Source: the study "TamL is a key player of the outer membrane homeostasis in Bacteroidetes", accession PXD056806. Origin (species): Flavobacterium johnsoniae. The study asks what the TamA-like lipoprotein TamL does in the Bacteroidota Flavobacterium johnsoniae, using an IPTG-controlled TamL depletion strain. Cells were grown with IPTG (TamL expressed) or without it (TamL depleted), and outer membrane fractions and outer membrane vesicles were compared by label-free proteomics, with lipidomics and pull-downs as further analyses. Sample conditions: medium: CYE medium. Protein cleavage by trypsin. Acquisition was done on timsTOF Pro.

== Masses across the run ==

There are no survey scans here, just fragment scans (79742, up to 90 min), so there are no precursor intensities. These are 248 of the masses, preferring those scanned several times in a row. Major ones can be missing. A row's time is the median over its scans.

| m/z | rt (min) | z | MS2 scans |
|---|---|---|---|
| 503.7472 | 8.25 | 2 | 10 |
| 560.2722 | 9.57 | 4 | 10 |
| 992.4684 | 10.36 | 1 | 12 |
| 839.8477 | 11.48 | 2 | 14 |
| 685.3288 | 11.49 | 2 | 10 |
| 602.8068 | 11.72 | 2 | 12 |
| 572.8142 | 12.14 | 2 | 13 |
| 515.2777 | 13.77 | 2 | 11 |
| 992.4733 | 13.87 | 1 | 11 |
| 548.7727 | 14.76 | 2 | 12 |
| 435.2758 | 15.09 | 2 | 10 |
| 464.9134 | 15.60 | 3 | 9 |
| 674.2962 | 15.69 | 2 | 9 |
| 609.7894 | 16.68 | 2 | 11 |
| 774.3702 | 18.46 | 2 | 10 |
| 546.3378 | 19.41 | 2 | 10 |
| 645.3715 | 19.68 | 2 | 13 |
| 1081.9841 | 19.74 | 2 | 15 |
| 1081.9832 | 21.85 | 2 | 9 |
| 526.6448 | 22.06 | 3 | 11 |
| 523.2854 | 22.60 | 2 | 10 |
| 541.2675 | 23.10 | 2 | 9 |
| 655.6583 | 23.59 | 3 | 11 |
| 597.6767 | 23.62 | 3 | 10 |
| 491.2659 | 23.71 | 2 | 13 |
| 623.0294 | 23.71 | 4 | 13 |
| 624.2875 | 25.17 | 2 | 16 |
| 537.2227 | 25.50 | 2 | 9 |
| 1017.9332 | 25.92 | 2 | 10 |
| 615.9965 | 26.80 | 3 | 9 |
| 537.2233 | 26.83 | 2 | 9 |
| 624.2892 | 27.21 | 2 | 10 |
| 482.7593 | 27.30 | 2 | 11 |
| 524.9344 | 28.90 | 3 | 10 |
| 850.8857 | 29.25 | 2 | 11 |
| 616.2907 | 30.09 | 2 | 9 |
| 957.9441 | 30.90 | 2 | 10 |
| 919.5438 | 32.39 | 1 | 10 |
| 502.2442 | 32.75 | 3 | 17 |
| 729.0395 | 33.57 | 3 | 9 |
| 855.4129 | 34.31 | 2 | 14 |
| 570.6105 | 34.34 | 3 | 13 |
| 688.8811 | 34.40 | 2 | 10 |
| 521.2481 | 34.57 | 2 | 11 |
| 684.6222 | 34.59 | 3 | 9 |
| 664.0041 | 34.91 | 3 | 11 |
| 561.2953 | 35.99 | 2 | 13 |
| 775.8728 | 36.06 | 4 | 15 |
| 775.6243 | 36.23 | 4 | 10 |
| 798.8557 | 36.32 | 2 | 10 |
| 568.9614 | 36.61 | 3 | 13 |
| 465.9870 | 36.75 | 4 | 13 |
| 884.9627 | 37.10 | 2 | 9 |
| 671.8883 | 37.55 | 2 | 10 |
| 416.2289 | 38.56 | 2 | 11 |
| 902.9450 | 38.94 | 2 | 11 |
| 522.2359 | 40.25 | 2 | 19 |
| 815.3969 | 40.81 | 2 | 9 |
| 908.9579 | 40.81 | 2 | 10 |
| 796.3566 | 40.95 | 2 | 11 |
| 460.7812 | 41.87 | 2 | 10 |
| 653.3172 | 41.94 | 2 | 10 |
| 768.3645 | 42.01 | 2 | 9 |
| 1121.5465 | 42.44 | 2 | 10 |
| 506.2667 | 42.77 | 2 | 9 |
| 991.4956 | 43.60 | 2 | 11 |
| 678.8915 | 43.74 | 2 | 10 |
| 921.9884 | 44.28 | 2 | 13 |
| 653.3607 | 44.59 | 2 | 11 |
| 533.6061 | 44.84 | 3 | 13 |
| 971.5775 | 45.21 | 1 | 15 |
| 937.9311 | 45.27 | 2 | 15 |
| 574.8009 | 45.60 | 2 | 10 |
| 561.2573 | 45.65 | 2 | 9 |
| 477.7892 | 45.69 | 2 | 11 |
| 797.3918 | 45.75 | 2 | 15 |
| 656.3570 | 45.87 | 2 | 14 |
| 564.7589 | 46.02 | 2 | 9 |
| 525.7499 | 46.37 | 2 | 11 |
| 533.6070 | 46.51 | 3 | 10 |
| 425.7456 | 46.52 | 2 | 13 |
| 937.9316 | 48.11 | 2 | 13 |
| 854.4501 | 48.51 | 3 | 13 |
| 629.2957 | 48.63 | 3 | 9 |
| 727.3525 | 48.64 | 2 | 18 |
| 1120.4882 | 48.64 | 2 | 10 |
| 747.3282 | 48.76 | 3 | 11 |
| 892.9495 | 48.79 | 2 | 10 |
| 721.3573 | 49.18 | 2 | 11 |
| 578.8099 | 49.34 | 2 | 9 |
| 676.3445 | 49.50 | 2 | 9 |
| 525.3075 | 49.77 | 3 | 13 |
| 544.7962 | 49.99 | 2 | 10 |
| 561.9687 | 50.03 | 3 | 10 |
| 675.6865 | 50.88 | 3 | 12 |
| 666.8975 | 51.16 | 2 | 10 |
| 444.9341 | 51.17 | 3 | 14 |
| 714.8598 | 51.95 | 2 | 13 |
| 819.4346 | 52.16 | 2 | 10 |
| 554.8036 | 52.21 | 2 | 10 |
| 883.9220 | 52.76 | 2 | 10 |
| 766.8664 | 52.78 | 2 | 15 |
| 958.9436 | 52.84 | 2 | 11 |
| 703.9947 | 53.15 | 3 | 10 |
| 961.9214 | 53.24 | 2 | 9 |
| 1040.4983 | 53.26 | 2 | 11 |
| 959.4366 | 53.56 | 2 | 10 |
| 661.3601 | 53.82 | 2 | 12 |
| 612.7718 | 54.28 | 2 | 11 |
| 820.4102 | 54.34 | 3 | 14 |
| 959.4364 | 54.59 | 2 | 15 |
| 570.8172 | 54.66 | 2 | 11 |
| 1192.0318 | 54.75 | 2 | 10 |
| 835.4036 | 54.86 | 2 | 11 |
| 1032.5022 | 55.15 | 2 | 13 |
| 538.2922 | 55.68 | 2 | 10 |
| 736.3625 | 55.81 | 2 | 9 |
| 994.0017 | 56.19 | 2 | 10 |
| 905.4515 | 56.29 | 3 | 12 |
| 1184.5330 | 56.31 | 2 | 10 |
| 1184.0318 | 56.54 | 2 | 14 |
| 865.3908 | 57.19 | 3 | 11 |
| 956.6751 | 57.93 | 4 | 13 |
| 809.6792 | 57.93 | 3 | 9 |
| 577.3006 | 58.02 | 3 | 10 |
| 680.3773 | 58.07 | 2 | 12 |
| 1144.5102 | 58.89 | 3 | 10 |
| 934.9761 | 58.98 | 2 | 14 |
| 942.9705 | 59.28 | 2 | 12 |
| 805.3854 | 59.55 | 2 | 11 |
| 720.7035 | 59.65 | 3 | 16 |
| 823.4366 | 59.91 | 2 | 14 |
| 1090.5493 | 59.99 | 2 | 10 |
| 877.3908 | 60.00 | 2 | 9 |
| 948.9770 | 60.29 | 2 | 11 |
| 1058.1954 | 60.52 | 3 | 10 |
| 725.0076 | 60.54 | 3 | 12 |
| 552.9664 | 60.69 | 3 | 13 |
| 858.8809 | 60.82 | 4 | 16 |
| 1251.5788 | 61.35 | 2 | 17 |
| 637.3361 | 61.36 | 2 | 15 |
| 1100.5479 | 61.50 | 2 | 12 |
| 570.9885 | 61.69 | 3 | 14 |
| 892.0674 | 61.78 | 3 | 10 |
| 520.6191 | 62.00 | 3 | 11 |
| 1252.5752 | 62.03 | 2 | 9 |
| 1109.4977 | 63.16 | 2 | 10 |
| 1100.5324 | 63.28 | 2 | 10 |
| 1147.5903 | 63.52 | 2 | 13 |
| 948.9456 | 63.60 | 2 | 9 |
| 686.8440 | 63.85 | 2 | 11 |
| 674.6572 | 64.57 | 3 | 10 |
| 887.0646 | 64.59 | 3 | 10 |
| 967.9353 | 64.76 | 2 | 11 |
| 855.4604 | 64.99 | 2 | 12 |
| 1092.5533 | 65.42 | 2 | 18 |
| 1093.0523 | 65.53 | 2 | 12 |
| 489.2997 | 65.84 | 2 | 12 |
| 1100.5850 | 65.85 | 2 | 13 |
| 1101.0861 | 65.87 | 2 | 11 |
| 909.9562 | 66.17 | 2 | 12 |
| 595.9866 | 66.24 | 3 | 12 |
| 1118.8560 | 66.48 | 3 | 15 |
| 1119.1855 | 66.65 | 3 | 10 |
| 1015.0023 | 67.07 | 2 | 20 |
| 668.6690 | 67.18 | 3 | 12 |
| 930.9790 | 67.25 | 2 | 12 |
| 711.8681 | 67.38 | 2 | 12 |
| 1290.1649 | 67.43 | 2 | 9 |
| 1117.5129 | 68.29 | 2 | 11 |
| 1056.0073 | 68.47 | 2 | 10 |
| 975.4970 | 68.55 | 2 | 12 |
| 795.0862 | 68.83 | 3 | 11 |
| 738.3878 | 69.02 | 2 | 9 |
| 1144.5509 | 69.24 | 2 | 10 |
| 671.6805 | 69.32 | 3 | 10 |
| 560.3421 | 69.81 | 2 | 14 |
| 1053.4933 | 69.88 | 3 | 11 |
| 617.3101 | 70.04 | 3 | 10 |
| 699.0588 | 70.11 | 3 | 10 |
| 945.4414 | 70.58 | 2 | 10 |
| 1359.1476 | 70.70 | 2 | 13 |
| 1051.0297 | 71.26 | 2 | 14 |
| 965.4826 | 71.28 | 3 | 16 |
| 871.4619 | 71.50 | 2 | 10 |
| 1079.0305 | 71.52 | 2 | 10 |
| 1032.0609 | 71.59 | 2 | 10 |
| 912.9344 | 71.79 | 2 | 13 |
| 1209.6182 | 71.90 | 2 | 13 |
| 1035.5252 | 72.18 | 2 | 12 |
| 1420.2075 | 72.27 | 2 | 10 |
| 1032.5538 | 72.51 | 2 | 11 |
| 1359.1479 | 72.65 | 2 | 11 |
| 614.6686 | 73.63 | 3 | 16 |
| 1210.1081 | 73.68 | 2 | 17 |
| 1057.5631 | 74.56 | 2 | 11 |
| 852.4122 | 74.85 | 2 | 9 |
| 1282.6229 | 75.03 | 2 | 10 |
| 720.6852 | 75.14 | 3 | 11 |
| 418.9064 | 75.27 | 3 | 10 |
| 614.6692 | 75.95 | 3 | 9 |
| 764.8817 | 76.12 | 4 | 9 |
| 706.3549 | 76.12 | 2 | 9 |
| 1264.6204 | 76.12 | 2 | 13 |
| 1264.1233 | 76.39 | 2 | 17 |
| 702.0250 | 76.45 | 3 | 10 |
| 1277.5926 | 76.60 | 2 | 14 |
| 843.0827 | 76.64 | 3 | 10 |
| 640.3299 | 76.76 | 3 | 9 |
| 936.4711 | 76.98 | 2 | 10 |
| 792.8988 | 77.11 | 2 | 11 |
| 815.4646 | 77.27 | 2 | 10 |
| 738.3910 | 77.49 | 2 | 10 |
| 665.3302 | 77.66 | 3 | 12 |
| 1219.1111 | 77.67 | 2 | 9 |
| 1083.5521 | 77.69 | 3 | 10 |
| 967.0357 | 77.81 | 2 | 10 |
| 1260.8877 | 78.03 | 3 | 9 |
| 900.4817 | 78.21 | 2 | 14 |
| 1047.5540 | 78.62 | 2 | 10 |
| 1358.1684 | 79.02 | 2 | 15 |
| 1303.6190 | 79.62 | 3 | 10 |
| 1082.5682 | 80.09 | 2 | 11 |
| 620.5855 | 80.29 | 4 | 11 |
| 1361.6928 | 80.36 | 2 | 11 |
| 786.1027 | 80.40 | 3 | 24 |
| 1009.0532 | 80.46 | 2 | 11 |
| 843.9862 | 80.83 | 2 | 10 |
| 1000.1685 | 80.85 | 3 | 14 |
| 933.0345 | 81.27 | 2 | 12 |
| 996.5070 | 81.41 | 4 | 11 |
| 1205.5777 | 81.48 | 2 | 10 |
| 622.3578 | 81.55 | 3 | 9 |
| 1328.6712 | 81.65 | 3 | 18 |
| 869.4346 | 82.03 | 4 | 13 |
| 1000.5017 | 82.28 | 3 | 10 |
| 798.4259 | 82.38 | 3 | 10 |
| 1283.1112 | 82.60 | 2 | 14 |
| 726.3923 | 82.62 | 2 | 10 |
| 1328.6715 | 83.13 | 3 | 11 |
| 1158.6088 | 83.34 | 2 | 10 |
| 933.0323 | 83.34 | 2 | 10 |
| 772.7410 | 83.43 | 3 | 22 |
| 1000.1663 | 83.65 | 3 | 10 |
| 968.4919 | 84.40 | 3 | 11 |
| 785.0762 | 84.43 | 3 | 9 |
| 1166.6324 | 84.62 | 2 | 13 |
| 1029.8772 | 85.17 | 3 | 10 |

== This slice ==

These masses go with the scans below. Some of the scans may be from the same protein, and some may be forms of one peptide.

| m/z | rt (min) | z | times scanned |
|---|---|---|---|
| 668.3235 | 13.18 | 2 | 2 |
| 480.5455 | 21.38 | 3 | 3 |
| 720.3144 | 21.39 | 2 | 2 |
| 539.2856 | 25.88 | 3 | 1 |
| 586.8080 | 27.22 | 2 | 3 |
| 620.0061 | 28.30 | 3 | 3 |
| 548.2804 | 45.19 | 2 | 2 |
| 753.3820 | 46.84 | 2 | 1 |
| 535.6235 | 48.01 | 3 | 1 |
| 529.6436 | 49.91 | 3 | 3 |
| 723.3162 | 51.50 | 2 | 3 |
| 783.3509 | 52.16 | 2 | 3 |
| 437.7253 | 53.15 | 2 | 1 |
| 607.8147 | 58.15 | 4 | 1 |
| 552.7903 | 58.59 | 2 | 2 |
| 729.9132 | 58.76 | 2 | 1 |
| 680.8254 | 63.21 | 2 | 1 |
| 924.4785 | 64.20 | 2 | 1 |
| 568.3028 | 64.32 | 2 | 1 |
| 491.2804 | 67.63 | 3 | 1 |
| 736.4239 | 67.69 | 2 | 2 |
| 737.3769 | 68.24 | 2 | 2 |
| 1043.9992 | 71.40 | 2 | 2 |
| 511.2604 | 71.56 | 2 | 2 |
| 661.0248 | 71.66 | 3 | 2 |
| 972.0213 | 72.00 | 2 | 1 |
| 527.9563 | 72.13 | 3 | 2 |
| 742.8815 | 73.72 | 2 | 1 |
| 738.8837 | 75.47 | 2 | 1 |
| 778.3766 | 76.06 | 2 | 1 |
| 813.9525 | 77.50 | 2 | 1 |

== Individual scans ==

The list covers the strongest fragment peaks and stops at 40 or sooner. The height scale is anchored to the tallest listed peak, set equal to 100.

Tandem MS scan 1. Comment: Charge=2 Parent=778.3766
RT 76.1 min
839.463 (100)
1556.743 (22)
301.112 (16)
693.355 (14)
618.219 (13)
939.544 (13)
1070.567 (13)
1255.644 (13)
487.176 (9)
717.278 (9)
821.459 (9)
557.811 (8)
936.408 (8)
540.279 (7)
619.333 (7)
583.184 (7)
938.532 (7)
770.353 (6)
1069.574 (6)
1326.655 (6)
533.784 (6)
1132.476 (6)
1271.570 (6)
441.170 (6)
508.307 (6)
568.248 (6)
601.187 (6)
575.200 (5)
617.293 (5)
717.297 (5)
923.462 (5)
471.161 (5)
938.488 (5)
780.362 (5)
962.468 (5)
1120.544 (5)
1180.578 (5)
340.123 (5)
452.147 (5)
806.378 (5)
ID: NDAGEMVPFSTFIK (prob. 90%)
Fragment matches: b_3 301.112 | b_4-H2O 340.123 | b_5 487.176 | y_4 508.307 | b_6-NH3 601.187 | b_6 618.219 | internal PFSTFI 693.355 | b_7 717.278 | y_7-H2O 821.459 | y_7 839.463 | y_8 938.532 | y_9 1069.574 | b_11-NH3 1132.476 | y_11 1255.644 | y_12 1326.655

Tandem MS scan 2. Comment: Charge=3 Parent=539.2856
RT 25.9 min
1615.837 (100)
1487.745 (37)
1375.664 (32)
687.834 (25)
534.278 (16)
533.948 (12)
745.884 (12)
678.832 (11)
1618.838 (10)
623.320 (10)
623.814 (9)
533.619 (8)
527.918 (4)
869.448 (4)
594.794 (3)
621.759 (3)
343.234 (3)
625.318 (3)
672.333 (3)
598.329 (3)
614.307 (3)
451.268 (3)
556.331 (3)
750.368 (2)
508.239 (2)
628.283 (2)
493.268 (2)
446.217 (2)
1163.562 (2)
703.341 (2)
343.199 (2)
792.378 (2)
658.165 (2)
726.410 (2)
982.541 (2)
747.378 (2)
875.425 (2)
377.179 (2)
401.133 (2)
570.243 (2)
ID: KIEGIANIRDESDR (prob. 90%)
Fragment matches: a_3 343.234 | y_3 377.179 | precursor-NH3³⁺ 533.619 | precursor-NH3³⁺ iso1 533.948 | precursor-NH3³⁺ iso2 534.278 | y_10²⁺ 594.794 | y_11-H2O²⁺ 614.307 | y_11²⁺ 623.320 | y_12-H2O²⁺ 678.832 | y_12²⁺ 687.834 | b_7 726.410 | y_13 1487.745 | precursor 1615.837

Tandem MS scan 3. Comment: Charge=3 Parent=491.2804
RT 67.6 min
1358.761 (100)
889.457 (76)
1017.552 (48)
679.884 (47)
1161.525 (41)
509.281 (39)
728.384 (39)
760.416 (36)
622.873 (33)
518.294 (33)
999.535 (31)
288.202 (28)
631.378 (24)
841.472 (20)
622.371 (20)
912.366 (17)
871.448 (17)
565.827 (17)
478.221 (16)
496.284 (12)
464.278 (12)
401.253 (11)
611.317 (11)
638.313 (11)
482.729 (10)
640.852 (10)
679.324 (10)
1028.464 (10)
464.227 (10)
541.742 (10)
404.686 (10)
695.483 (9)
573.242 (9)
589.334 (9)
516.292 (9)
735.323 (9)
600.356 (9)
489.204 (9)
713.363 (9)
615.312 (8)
ID: IDLIKEELTEIR (prob. 90%)
Fragment matches: y_2 288.202 | y_8²⁺ 509.281 | y_4 518.294 | y_9²⁺ 565.827 | y_10²⁺ 622.371 | y_5 631.378 | b_11-NH3²⁺ 640.852 | y_11²⁺ 679.884 | y_6 760.416 | b_7 841.472 | y_7-H2O 871.448 | y_7 889.457 | y_8-H2O 999.535 | y_8 1017.552 | y_11 1358.761

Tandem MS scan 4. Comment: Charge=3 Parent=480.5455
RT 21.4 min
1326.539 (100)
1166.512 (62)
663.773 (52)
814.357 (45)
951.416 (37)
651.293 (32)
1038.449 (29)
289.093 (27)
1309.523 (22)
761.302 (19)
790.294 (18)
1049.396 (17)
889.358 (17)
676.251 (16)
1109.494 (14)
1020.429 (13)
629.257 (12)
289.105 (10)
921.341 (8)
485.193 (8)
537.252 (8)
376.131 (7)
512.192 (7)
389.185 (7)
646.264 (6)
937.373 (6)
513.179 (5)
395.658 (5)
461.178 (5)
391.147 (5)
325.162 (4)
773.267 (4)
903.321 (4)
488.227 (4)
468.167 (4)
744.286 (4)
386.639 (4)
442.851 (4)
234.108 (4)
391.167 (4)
ID: IC[Carbamidomethyl]GASHYNMQMK (prob. 99%)
Fragment matches: internal C[Carbamidomethyl]GAS 376.131 | y_3-NH3 389.185 | internal MQM 391.147 | y_11³⁺ 442.851 | y_4 537.252 | y_5 651.293 | y_11²⁺ 663.773 | y_6 814.357 | y_7 951.416 | y_8-H2O 1020.429 | y_8 1038.449 | y_9 1109.494 | y_10 1166.512 | y_11-NH3 1309.523 | y_11 1326.539

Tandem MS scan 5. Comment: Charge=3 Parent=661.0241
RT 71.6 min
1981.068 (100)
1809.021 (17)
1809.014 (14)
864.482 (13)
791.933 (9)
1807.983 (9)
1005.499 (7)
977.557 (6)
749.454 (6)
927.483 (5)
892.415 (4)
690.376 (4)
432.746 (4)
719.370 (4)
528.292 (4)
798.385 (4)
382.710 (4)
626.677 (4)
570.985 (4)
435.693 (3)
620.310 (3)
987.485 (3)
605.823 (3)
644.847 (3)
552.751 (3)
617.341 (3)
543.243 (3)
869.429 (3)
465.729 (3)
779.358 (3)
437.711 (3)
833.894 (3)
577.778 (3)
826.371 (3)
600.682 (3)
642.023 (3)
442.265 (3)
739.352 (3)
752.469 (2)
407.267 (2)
ID: GDVKFETNLLDDKVLFK (prob. 90%)
Fragment matches: y_3 407.267 | y_7²⁺ 432.746 | y_16³⁺ 642.023 | y_6 749.454 | y_7 864.482 | y_8 977.557 | b_9-NH3 987.485 | y_15 1809.014 | precursor 1981.068

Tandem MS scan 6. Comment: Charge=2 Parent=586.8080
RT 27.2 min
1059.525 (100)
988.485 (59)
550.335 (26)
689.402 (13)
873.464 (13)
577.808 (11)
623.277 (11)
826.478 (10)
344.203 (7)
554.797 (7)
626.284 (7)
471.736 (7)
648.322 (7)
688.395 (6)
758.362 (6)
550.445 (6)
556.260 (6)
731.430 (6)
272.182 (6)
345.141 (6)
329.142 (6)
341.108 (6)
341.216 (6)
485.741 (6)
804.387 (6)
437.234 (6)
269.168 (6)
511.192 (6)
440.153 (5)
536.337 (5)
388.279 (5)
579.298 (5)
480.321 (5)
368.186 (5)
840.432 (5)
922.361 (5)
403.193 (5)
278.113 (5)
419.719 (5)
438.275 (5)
ID: IAN[Deamidated]GEHYVIR (prob. 99%)
Fragment matches: y_5²⁺ 344.203 | y_7²⁺ 437.234 | y_8-H2O²⁺ 485.741 | y_4 550.335 | precursor-H2O²⁺ 577.808 | b_6 623.277 | y_7 873.464 | y_8 988.485 | y_9 1059.525

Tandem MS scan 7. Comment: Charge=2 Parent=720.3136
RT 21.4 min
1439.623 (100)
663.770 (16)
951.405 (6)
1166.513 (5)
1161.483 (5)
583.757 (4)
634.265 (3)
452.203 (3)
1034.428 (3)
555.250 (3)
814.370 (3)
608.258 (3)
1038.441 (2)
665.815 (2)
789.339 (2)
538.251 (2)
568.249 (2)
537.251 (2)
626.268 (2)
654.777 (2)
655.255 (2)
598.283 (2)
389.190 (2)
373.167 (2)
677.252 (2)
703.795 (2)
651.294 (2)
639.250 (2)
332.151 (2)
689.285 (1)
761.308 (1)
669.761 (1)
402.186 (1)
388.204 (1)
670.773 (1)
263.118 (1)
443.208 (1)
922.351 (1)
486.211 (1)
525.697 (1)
The same neutral mass as scan 4, at another charge and at about the same time. Recurring here: scan 4's y_4, y_5, y_6, y_7, y_8, y_10 and y_11²⁺.
ID: IC[Carbamidomethyl]GASHYNMQMK (prob. 99%)
Fragment matches: y_3-H2O 388.204 | y_3-NH3 389.190 | b_4 402.186 | y_4 537.251 | y_9²⁺ 555.250 | y_10²⁺ 583.757 | b_6-H2O 608.258 | b_6 626.268 | y_5-NH3 634.265 | y_5 651.294 | y_11-H2O²⁺ 654.777 | y_11-NH3²⁺ 655.255 | y_11²⁺ 663.770 | b_7 789.339 | y_6 814.370 | y_7 951.405 | b_9 1034.428 | y_8 1038.441 | y_10 1166.513 | precursor 1439.623

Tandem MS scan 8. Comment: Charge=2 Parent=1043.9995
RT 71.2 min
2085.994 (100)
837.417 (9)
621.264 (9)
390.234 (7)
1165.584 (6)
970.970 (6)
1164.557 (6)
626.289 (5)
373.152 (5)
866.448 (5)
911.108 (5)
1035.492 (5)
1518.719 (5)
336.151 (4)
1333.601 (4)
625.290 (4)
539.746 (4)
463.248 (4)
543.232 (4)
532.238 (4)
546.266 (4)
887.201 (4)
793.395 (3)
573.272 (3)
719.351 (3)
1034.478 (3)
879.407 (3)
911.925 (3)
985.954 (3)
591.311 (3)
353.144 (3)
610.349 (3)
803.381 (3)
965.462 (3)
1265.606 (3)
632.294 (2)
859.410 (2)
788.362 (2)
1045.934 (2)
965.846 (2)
ID: none found

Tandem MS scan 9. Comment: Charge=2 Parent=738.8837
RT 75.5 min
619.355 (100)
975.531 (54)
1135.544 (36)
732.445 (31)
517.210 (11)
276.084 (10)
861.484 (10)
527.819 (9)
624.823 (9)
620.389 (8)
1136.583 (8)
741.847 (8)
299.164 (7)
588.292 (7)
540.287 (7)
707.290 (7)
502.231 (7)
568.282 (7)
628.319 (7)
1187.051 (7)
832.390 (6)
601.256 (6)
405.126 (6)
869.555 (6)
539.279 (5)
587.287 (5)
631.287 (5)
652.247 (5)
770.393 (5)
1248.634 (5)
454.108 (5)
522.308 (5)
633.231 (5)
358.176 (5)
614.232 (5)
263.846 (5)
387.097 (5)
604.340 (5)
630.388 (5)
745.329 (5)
ID: DILC[Carbamidomethyl]NEIPTVFR (prob. 99%)
Fragment matches: b_4 502.231 | internal LC[Carbamidomethyl]NE 517.210 | y_4 522.308 | y_9²⁺ 568.282 | y_5 619.355 | y_10²⁺ 624.823 | y_6 732.445 | b_6 745.329 | y_7 861.484 | y_8 975.531 | y_9 1135.544 | y_10 1248.634

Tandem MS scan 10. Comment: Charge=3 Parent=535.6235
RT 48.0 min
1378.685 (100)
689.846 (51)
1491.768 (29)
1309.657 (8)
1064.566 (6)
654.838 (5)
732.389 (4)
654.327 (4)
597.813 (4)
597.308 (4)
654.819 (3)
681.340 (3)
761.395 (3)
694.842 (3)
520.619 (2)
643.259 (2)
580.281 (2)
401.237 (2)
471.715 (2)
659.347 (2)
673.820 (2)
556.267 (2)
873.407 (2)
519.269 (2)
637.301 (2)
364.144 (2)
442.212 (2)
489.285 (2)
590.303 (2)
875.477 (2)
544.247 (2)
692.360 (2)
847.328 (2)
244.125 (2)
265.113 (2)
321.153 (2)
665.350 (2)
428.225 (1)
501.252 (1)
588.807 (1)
ID: LLNAKGEFLSGAEGAK (prob. 60%)
Fragment matches: y_12²⁺ 597.308 | y_12²⁺ iso1 597.813 | y_14²⁺ 689.846 | y_8 732.389 | y_14 1378.685 | y_15 1491.768

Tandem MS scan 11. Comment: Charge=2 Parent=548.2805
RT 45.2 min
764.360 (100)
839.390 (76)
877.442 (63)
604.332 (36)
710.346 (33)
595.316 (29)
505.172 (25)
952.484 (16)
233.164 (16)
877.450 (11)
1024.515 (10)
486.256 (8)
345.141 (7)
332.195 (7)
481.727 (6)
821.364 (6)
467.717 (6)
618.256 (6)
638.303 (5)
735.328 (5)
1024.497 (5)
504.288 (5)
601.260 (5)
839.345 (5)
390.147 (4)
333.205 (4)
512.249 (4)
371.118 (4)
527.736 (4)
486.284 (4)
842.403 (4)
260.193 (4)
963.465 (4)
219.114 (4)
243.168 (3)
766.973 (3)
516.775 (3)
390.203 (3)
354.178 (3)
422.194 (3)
ID: AFIC[Carbamidomethyl]TQDLK (prob. 99%)
Fragment matches: b_2 219.114 | y_2-NH3 243.168 | y_2 260.193 | b_3 332.195 | internal TQD 345.141 | internal C[Carbamidomethyl]TQ 390.147 | y_4-NH3 486.256 | internal C[Carbamidomethyl]TQD 505.172 | y_5 604.332 | y_6 764.360 | y_7 877.442 | y_8 1024.515

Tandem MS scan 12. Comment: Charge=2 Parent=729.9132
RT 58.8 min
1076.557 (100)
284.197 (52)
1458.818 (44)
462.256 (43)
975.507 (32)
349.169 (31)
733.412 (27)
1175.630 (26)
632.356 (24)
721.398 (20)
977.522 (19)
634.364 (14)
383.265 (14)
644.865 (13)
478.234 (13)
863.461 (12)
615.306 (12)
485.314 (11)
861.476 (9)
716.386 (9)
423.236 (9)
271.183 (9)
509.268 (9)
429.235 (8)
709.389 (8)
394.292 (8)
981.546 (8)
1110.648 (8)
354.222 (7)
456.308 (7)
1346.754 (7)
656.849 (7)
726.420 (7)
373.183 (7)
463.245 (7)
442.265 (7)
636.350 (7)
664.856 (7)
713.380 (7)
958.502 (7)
ID: IGIVTNQTGILSDK (prob. 99%)
Fragment matches: b_3 284.197 | y_3 349.169 | b_4 383.265 | internal ILSD 429.235 | y_4 462.256 | y_6 632.356 | y_12-NH3²⁺ 636.350 | y_12²⁺ 644.865 | y_13-NH3²⁺ 664.856 | b_7-NH3 709.389 | y_7-NH3 716.386 | precursor-NH3²⁺ 721.398 | b_7 726.420 | y_7 733.412 | y_8 861.476 | y_9-NH3 958.502 | y_9 975.507 | y_10 1076.557 | b_11 1110.648 | y_11 1175.630 | precursor 1458.818

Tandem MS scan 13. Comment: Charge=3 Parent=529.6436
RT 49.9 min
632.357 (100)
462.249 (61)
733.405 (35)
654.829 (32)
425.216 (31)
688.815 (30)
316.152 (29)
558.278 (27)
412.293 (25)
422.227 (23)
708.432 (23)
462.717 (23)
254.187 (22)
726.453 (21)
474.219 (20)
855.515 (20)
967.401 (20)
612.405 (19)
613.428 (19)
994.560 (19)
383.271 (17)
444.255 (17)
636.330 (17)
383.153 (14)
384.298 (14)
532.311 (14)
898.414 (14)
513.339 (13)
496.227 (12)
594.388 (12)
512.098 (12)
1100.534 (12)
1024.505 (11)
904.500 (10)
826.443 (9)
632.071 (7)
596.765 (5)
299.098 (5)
Relative to scan 12, this peptide measures about 128.10 Da heavier. Recurring here: scan 12's y_4, y_6 and y_7. Shifted by that mass: that scan's b_3 to 412.293 (b_4 here).
ID: KIGIVTNQTGILSDK (prob. 90%)
Fragment matches: a_4 384.298 | b_4 412.293 | y_8-H2O²⁺ 422.227 | y_4 462.249 | b_6-H2O 594.388 | b_6 612.405 | y_6 632.357 | y_12-NH3²⁺ 636.330 | b_7-H2O 708.432 | b_7 726.453 | y_7 733.405 | b_10-H2O 994.560

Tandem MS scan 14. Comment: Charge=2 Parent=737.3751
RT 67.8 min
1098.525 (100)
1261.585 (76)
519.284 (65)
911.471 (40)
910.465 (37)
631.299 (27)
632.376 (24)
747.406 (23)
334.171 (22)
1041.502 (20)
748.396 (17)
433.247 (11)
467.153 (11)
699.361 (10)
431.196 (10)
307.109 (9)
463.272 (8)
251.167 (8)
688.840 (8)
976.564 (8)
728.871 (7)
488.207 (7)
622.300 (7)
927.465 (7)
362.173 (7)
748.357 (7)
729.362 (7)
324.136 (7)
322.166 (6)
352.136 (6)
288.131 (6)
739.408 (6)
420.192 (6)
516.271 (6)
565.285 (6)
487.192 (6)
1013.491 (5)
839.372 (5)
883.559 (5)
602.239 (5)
ID: VLYGMYDLGVTSR (prob. 99%)
Fragment matches: internal YGM 352.136 | b_4 433.247 | y_5 519.284 | y_11-H2O²⁺ 622.300 | y_11²⁺ 631.299 | y_6 632.376 | precursor-NH3²⁺ 728.871 | y_7 747.406 | y_8 910.465 | y_8 iso1 911.471 | y_9 1041.502 | y_10 1098.525 | y_11 1261.585

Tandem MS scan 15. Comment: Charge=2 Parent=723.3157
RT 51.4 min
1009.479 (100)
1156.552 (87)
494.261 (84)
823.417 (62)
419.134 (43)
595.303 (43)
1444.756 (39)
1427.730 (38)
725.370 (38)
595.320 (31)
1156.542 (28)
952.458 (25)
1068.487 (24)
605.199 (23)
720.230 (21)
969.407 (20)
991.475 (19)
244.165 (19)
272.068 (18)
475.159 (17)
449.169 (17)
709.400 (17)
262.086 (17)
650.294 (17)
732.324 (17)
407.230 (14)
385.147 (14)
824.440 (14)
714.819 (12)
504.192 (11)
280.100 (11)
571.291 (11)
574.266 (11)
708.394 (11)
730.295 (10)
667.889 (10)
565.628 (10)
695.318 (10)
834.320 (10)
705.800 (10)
ID: EC[Carbamidomethyl]FGEDLTSYPK (prob. 99%)
Fragment matches: y_2 244.165 | a_2 262.086 | b_2-H2O 272.068 | y_3 407.230 | b_3-H2O 419.134 | internal FGED 449.169 | y_4 494.261 | y_5 595.303 | b_5-H2O 605.199 | y_6 708.394 | b_6-H2O 720.230 | y_7 823.417 | y_8 952.458 | y_9-H2O 991.475 | y_9 1009.479 | y_10 1156.552

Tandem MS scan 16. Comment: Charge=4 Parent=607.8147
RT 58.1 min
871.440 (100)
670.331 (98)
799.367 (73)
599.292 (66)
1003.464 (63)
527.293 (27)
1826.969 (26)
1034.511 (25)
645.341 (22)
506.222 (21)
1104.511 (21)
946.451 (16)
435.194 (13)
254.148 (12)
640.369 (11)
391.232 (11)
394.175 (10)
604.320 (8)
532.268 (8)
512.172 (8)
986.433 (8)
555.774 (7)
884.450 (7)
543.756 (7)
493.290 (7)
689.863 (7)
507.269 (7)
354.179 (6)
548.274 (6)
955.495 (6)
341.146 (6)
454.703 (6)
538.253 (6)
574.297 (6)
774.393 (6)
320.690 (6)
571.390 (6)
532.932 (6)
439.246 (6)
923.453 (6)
ID: KNNAVIGGEGNGGIIYPELHYGR (prob. 90%)
Fragment matches: b_6²⁺ 320.690 | b_5 527.293 | y_4 532.268 | y_9²⁺ 574.297 | b_6 640.369 | y_5 645.341 | y_6 774.393 | y_7 871.440 | b_10-NH3 923.453 | y_8 1034.511

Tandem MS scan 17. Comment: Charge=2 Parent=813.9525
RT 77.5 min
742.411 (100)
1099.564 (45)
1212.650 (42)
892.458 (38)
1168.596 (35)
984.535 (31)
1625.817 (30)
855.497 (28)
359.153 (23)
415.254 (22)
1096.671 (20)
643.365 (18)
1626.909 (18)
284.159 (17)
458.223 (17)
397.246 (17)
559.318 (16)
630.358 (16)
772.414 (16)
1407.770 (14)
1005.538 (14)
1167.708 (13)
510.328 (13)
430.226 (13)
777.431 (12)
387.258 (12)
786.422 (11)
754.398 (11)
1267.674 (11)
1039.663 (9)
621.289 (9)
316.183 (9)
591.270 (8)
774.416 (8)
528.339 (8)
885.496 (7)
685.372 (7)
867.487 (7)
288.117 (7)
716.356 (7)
ID: VTTILDELPEEVIR (prob. 90%)
Fragment matches: b_3-H2O 284.159 | a_4 387.258 | b_4-H2O 397.246 | b_4 415.254 | b_5-H2O 510.328 | b_5 528.339 | b_6 643.365 | y_6 742.411 | b_7-H2O 754.398 | b_7 772.414 | y_7 855.497 | b_8-H2O 867.487 | b_8 885.496 | y_8 984.535 | y_9 1099.564 | y_10 1212.650
Probably mixed in: TGEAVYLDFAAAIER (2+, m/z 813.41): b_3 288.117 | b_5 458.223 | y_5 559.318 | b_6 621.289 | y_6 630.358 | y_7 777.431 | y_8 892.458 | y_9 1005.538 | y_10 1168.596 | y_11 1267.674

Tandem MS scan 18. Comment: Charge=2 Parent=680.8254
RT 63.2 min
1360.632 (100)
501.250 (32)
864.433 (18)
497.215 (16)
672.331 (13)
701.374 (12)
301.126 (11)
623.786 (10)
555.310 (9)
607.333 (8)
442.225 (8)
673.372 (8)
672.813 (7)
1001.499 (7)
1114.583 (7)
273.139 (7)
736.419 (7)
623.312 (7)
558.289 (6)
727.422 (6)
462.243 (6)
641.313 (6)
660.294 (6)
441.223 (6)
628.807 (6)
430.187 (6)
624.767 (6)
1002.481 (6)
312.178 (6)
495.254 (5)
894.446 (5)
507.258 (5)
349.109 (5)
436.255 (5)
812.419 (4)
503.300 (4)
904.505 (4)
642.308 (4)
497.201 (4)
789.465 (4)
ID: DMIHYFIEHR (prob. 99%)
Fragment matches: y_2 312.178 | y_3 441.223 | b_4 497.215 | y_7²⁺ 501.250 | y_9²⁺ 623.312 | b_5 660.294 | y_5 701.374 | y_6 864.433 | y_7 1001.499 | y_8 1114.583

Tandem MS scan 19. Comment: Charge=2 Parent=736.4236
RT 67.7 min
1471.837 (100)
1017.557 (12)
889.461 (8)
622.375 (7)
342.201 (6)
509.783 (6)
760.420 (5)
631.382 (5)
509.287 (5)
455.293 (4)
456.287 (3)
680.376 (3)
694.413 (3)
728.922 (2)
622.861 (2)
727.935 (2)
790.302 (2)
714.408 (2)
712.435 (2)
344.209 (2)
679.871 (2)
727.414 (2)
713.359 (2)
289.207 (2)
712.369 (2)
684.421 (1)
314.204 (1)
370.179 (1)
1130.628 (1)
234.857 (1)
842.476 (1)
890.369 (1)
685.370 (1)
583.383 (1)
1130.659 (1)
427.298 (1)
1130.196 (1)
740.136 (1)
Same neutral mass as scan 3, at another charge and at about the same time. Recurring here: that scan's y_5, y_6, y_7, y_8, y_8²⁺, y_10²⁺ and y_11²⁺.
ID: IDLIKEELTEIR (prob. 99%)
Fragment matches: a_3 314.204 | b_3 342.201 | b_4 455.293 | y_8²⁺ 509.287 | b_5 583.383 | y_10²⁺ 622.375 | y_5 631.382 | y_11²⁺ 679.871 | b_6-H2O 694.413 | b_6 712.435 | precursor-H2O²⁺ 727.414 | y_6 760.420 | y_7 889.461 | y_8 1017.557 | y_9 1130.628 | precursor 1471.837

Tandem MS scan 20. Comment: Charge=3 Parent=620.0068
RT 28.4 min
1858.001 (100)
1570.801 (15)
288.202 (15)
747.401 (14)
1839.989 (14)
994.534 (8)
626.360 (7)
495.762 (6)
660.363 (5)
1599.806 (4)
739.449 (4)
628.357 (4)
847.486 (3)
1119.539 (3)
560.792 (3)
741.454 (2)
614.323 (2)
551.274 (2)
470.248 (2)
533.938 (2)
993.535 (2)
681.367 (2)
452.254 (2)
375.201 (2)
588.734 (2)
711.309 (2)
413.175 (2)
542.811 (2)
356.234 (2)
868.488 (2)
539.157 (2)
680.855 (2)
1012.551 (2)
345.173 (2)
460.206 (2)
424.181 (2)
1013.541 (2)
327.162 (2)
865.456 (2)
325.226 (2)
ID: KLQQQIESGVSEKDIR (prob. 99%)
Fragment matches: y_2 288.202 | internal SEK-H2O 327.162 | internal SEK 345.173 | y_8²⁺ 452.254 | internal SEKD 460.206 | y_9²⁺ 495.762 | y_10-H2O²⁺ 551.274 | precursor-NH3³⁺ 614.323 | b_5 626.360 | y_5 660.363 | y_12²⁺ 680.855 | b_6 739.449 | y_6 747.401 | y_15²⁺ 865.456 | b_7 868.488 | b_9-H2O 994.534 | b_9 1012.551 | b_14 1570.801 | y_14-NH3 1599.806 | precursor 1858.001

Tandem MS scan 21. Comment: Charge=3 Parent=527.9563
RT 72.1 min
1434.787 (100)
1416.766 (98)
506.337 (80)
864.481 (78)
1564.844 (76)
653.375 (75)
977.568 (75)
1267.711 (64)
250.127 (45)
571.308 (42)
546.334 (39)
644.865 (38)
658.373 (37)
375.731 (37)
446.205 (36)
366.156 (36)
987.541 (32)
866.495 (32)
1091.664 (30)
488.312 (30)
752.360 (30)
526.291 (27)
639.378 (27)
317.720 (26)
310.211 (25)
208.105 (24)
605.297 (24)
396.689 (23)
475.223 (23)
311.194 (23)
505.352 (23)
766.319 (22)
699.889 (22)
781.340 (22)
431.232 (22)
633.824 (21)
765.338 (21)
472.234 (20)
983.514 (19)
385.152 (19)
ID: FETNLLDDKVLFK (prob. 99%)
Fragment matches: y_5²⁺ 317.720 | y_4 506.337 | b_5 605.297 | y_11-NH3²⁺ 644.865 | y_11²⁺ 653.375 | y_7 864.481 | y_8 977.568 | y_12-H2O 1416.766 | y_12 1434.787

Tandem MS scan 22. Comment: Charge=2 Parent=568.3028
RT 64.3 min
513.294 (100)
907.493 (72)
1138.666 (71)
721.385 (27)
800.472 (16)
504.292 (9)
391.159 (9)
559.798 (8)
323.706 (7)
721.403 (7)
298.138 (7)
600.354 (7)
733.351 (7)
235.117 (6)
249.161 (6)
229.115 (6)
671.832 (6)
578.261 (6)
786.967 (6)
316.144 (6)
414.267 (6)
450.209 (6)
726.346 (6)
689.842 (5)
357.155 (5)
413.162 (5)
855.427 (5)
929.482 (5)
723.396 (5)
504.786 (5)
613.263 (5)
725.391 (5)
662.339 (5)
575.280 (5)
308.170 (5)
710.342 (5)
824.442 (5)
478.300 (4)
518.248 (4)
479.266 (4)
ID: DISVNEFIAK (prob. 90%)
Fragment matches: b_2 229.115 | b_3-H2O 298.138 | internal NEF 391.159 | y_4 478.300 | precursor-NH3²⁺ 559.798 | y_6 721.385 | y_8 907.493

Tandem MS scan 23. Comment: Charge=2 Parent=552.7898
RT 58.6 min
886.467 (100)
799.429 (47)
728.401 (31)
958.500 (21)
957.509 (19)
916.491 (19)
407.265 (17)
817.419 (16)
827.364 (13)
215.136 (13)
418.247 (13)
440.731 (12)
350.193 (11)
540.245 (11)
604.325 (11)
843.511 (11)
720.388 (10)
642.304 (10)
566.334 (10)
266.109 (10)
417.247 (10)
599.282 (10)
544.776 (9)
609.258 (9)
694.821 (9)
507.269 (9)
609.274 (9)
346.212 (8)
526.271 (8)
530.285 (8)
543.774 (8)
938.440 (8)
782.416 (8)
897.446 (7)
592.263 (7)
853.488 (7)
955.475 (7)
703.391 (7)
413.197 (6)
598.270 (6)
ID: FASAYGTFLK (prob. 99%)
Fragment matches: y_3 407.265 | b_5 540.245 | precursor-H2O²⁺ 543.774 | y_6 728.401 | y_7-NH3 782.416 | y_7 799.429 | b_8-H2O 827.364 | y_8 886.467 | y_9 957.509

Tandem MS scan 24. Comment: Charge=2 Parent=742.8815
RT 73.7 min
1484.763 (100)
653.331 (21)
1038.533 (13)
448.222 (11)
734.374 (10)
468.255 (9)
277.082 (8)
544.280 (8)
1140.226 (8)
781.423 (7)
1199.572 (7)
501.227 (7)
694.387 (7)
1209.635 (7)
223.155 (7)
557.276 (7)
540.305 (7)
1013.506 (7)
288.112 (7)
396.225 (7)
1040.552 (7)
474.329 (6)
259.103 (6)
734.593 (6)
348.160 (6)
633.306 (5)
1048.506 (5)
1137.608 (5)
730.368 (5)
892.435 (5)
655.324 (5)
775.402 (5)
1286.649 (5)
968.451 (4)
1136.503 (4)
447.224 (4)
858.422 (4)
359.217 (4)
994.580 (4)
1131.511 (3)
ID: EFAVWAKPFFDK (prob. 90%)
Fragment matches: b_3 348.160 | b_4 447.224 | b_5 633.306 | y_5 653.331 | precursor-NH3²⁺ 734.374 | y_6 781.423 | y_8 1038.533 | y_9 1137.608 | precursor 1484.763

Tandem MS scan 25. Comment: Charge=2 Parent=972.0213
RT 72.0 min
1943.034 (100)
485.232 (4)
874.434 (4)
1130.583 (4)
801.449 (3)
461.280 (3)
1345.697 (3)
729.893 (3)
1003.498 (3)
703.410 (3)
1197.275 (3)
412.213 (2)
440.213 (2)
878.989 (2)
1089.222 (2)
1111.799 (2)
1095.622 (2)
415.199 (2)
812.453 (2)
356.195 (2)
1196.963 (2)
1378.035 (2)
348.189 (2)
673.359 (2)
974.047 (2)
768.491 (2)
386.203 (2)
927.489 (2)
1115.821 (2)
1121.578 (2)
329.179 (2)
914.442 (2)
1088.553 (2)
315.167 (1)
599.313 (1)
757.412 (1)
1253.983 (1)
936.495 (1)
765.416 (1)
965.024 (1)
ID: AN[Deamidated]GVAAITIKEGDELLEAK (prob. 90%)
Fragment matches: y_3-H2O 329.179 | b_6 485.232 | y_12²⁺ 673.359 | y_13²⁺ 729.893 | y_14²⁺ 765.416 | b_9 812.453 | y_8 874.434 | y_17²⁺ 878.989 | y_18-H2O²⁺ 927.489 | y_18²⁺ 936.495 | y_9 1003.498 | y_12 1345.697

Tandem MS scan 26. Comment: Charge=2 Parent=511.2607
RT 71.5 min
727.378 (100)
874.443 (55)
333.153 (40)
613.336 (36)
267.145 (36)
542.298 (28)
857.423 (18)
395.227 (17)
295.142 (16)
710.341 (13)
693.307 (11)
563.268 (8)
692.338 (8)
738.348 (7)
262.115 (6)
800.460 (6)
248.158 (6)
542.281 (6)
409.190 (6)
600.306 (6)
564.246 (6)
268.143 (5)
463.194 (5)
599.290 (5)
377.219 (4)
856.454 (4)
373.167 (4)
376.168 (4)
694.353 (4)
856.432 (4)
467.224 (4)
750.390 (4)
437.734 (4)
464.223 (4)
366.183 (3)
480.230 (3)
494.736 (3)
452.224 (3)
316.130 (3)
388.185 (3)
ID: FFNAFFTK (prob. 99%)
Fragment matches: y_2 248.158 | a_2 267.145 | b_2 295.142 | internal FNA 333.153 | internal AFF 366.183 | y_3-H2O 377.219 | y_3 395.227 | b_3 409.190 | y_7²⁺ 437.734 | b_4-NH3 463.194 | b_4 480.230 | y_4 542.298 | y_5 613.336 | y_6-NH3 710.341 | y_6 727.378 | y_7-H2O 856.432 | y_7-NH3 857.423 | y_7 874.443

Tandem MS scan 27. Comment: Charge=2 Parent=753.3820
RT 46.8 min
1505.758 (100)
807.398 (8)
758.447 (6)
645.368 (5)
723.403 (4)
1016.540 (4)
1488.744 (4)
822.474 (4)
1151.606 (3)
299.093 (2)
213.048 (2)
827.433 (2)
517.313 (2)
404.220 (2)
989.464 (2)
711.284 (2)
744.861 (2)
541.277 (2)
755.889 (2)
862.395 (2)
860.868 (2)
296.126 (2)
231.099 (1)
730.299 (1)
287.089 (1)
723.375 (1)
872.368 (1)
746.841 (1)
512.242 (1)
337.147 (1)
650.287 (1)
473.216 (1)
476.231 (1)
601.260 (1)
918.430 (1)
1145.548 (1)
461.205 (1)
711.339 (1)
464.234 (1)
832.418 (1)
ID: YAGQDNVLGKAN[Deamidated]VR (prob. 35%)
Fragment matches: y_6 645.368 | y_7 758.447 | b_9 918.430

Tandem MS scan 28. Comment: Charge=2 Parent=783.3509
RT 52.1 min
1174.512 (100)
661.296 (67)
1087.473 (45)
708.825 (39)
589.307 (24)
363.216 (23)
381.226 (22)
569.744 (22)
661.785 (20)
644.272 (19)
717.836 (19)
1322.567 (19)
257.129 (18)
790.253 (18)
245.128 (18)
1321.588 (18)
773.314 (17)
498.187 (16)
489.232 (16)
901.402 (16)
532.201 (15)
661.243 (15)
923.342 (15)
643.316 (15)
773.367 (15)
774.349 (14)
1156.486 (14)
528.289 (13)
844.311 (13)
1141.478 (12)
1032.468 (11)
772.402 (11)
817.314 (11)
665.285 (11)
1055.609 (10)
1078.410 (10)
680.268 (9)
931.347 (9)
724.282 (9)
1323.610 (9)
ID: MLFSGEEEDFHPK (prob. 99%)
Fragment matches: b_2 245.128 | y_3-H2O 363.216 | y_3 381.226 | y_4 528.289 | y_5 643.316 | y_11²⁺ 661.296 | b_6 665.285 | y_12-H2O²⁺ 708.825 | y_12²⁺ 717.836 | precursor-H2O²⁺ 774.349 | y_7 901.402 | y_9 1087.473 | y_10-H2O 1156.486 | y_10 1174.512 | y_11 1321.588

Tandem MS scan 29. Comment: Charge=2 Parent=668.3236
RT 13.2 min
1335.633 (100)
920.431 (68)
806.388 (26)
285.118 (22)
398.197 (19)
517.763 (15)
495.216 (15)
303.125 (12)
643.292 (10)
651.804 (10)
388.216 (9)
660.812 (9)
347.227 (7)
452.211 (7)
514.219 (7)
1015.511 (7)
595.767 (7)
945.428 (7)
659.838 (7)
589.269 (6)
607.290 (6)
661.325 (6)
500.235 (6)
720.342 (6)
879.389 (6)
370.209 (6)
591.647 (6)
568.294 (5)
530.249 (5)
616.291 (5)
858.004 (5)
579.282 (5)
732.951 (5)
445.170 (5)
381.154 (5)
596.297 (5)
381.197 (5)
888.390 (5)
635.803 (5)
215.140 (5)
ID: SGGTINNTDEVTK (prob. 90%)
Fragment matches: b_4-H2O 285.118 | b_4 303.125 | y_3 347.227 | b_5-H2O 398.197 | y_8-NH3²⁺ 452.211 | b_6 530.249 | y_11²⁺ 596.297 | y_12-NH3²⁺ 616.291 | y_7 806.388 | y_8 920.431 | y_9-H2O 1015.511 | precursor 1335.633

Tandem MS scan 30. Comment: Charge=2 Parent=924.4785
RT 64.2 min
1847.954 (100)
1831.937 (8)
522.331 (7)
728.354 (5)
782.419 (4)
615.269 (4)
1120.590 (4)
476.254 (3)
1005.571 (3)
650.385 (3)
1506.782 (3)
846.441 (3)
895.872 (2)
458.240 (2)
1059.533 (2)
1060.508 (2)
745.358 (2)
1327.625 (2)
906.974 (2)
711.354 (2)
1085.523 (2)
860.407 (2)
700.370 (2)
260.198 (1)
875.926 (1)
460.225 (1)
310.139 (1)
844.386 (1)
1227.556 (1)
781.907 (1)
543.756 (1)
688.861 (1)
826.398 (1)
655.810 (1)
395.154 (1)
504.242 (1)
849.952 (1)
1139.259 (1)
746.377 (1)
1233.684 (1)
ID: VGEGSGQLDNQLQYVIK (prob. 99%)
Fragment matches: y_2 260.198 | y_4 522.331 | b_7 615.269 | y_5 650.385 | b_8 728.354 | y_14²⁺ 781.907 | y_15²⁺ 846.441 | y_8 1005.571 | y_9 1120.590 | y_10 1233.684 | precursor 1847.954

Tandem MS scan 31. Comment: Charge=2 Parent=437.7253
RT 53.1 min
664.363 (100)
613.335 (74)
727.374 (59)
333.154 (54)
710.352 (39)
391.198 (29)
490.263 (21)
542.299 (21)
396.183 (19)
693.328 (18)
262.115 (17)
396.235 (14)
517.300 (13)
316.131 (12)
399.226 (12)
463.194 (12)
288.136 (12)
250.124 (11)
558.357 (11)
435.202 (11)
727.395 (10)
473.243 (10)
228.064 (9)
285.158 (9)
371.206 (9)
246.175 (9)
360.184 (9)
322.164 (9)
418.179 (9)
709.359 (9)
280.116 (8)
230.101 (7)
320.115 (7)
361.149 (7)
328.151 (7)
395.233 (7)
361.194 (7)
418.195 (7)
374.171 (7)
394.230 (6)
Relative to scan 26, this peptide measures about 147.07 Da lighter. Recurring here: that scan's y_3, y_4, y_5 and y_6. Moved by the same mass: scan 26's b_3 to 262.115 (b_2 here), b_4 to 333.154 (b_3 here).
ID: FNAFFTK (prob. 95%)
Fragment matches: b_2 262.115 | b_3-NH3 316.131 | b_3 333.154 | y_3 395.233 | b_4-NH3 463.194 | y_4 542.299 | y_5 613.335 | y_6-H2O 709.359 | y_6-NH3 710.352 | y_6 727.374

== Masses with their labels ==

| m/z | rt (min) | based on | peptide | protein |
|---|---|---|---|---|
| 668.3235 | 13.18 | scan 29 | SGGTINNTDEVTK | Hydrophobic/amphiphilic exporter-1, HAE1 family (A0A1M5MXF5) |
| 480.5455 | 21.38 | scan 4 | IC[Carbamidomethyl]GASHYNMQMK | cytochrome-c oxidase (A0A1M6RCL9) |
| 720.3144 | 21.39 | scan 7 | IC[Carbamidomethyl]GASHYNMQMK | cytochrome-c oxidase (A0A1M6RCL9) |
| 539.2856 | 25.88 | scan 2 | KIEGIANIRDESDR | gyrA |
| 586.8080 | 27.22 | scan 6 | IAN[Deamidated]GEHYVIR | gltX |
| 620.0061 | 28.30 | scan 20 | KLQQQIESGVSEKDIR | Uncharacterized conserved protein YbbC, DUF1343 family (A0A1M5J472) |
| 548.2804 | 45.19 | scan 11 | AFIC[Carbamidomethyl]TQDLK | gyrA |
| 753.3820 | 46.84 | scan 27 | YAGQDNVLGKAN[Deamidated]VR (only a guess) | cytochrome-c oxidase (A0A1M6RCL9), if the peptide is right |
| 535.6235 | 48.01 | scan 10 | LLNAKGEFLSGAEGAK (uncertain) | a variant or close relative of Phosphomannomutase (A5FBA9), if the peptide is right |
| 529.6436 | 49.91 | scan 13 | KIGIVTNQTGILSDK | Uncharacterized conserved protein YbbC, DUF1343 family (A0A1M5J472) |
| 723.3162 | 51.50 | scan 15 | EC[Carbamidomethyl]FGEDLTSYPK | Uncharacterized conserved protein YbbC, DUF1343 family (A0A1M5J472) |
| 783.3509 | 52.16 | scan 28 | MLFSGEEEDFHPK | Integral membrane protein TerC (A5FHE0) |
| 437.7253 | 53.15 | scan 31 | FNAFFTK | Uncharacterized conserved protein YbbC, DUF1343 family (A0A1M5J472) |
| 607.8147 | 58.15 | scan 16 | KNNAVIGGEGNGGIIYPELHYGR | Phosphomannomutase (A5FBA9) |
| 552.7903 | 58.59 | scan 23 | FASAYGTFLK | Phosphomannomutase (A5FBA9) |
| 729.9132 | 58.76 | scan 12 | IGIVTNQTGILSDK | Uncharacterized conserved protein YbbC, DUF1343 family (A0A1M5J472) |
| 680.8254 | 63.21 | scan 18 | DMIHYFIEHR | gyrA |
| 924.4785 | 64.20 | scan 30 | VGEGSGQLDNQLQYVIK | Hydrophobic/amphiphilic exporter-1, HAE1 family (A0A1M5MXF5) |
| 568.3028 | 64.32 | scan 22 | DISVNEFIAK | Hydrophobic/amphiphilic exporter-1, HAE1 family (A0A1M5MXF5) |
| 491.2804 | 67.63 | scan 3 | IDLIKEELTEIR | gyrA |
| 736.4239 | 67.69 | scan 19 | IDLIKEELTEIR | gyrA |
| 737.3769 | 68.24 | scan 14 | VLYGMYDLGVTSR | gyrA |
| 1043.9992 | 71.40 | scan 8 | not assigned | - |
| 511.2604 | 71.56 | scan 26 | FFNAFFTK | Uncharacterized conserved protein YbbC, DUF1343 family (A0A1M5J472) |
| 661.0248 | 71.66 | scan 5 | GDVKFETNLLDDKVLFK | gltX |
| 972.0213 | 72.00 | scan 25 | AN[Deamidated]GVAAITIKEGDELLEAK | gyrA |
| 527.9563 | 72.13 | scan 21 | FETNLLDDKVLFK | gltX |
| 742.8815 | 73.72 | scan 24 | EFAVWAKPFFDK | SnoaL-like domain-containing protein (A5FK93) |
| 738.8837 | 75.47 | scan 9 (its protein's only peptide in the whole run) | DILC[Carbamidomethyl]NEIPTVFR | Uncharacterized membrane protein YeiH (A0A1M7C3V0) (rests on one peptide) |
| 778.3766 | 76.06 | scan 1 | NDAGEMVPFSTFIK | Hydrophobic/amphiphilic exporter-1, HAE1 family (A0A1M5MXF5) |
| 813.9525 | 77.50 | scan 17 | VTTILDELPEEVIR | Hydrophobic/amphiphilic exporter-1, HAE1 family (A0A1M5MXF5) |

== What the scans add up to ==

- Scans 1, 17, 22, 29 and 30: 5 peptides of Hydrophobic/amphiphilic exporter-1, HAE1 family (SAMN05444388_104347, A0A1M5MXF5). These scans cover residues 111-124, 220-236, 641-650, 688-700 and 792-805 of its 1038 residues.
- Scans 2, 3, 11, 14, 18, 19 and 25: 6 peptides of DNA gyrase subunit A (gyrA, A5FGR8). These scans cover residues 47-59, 282-295, 346-355, 462-473, 596-604 and 636-654 of its 879 residues.
- Scans 5, 6 and 21: 3 peptides of Glutamate--tRNA ligase (gltX, A5FL73). These scans cover residues 154-163 and 180-196 of its 501 residues.
- Scans 12, 13, 15, 20, 26 and 31: 6 peptides of Uncharacterized conserved protein YbbC, DUF1343 family (SAMN05444388_102378, A0A1M5J472). These scans cover residues 59-73, 318-329, 351-358 and 364-379 of its 399 residues.
- Scans 16 and 23: 2 peptides of Phosphomannomutase (Fjoh_4504, A5FBA9). These scans cover residues 30-39 and 324-346 of its 462 residues. Scan 10 may belong here too.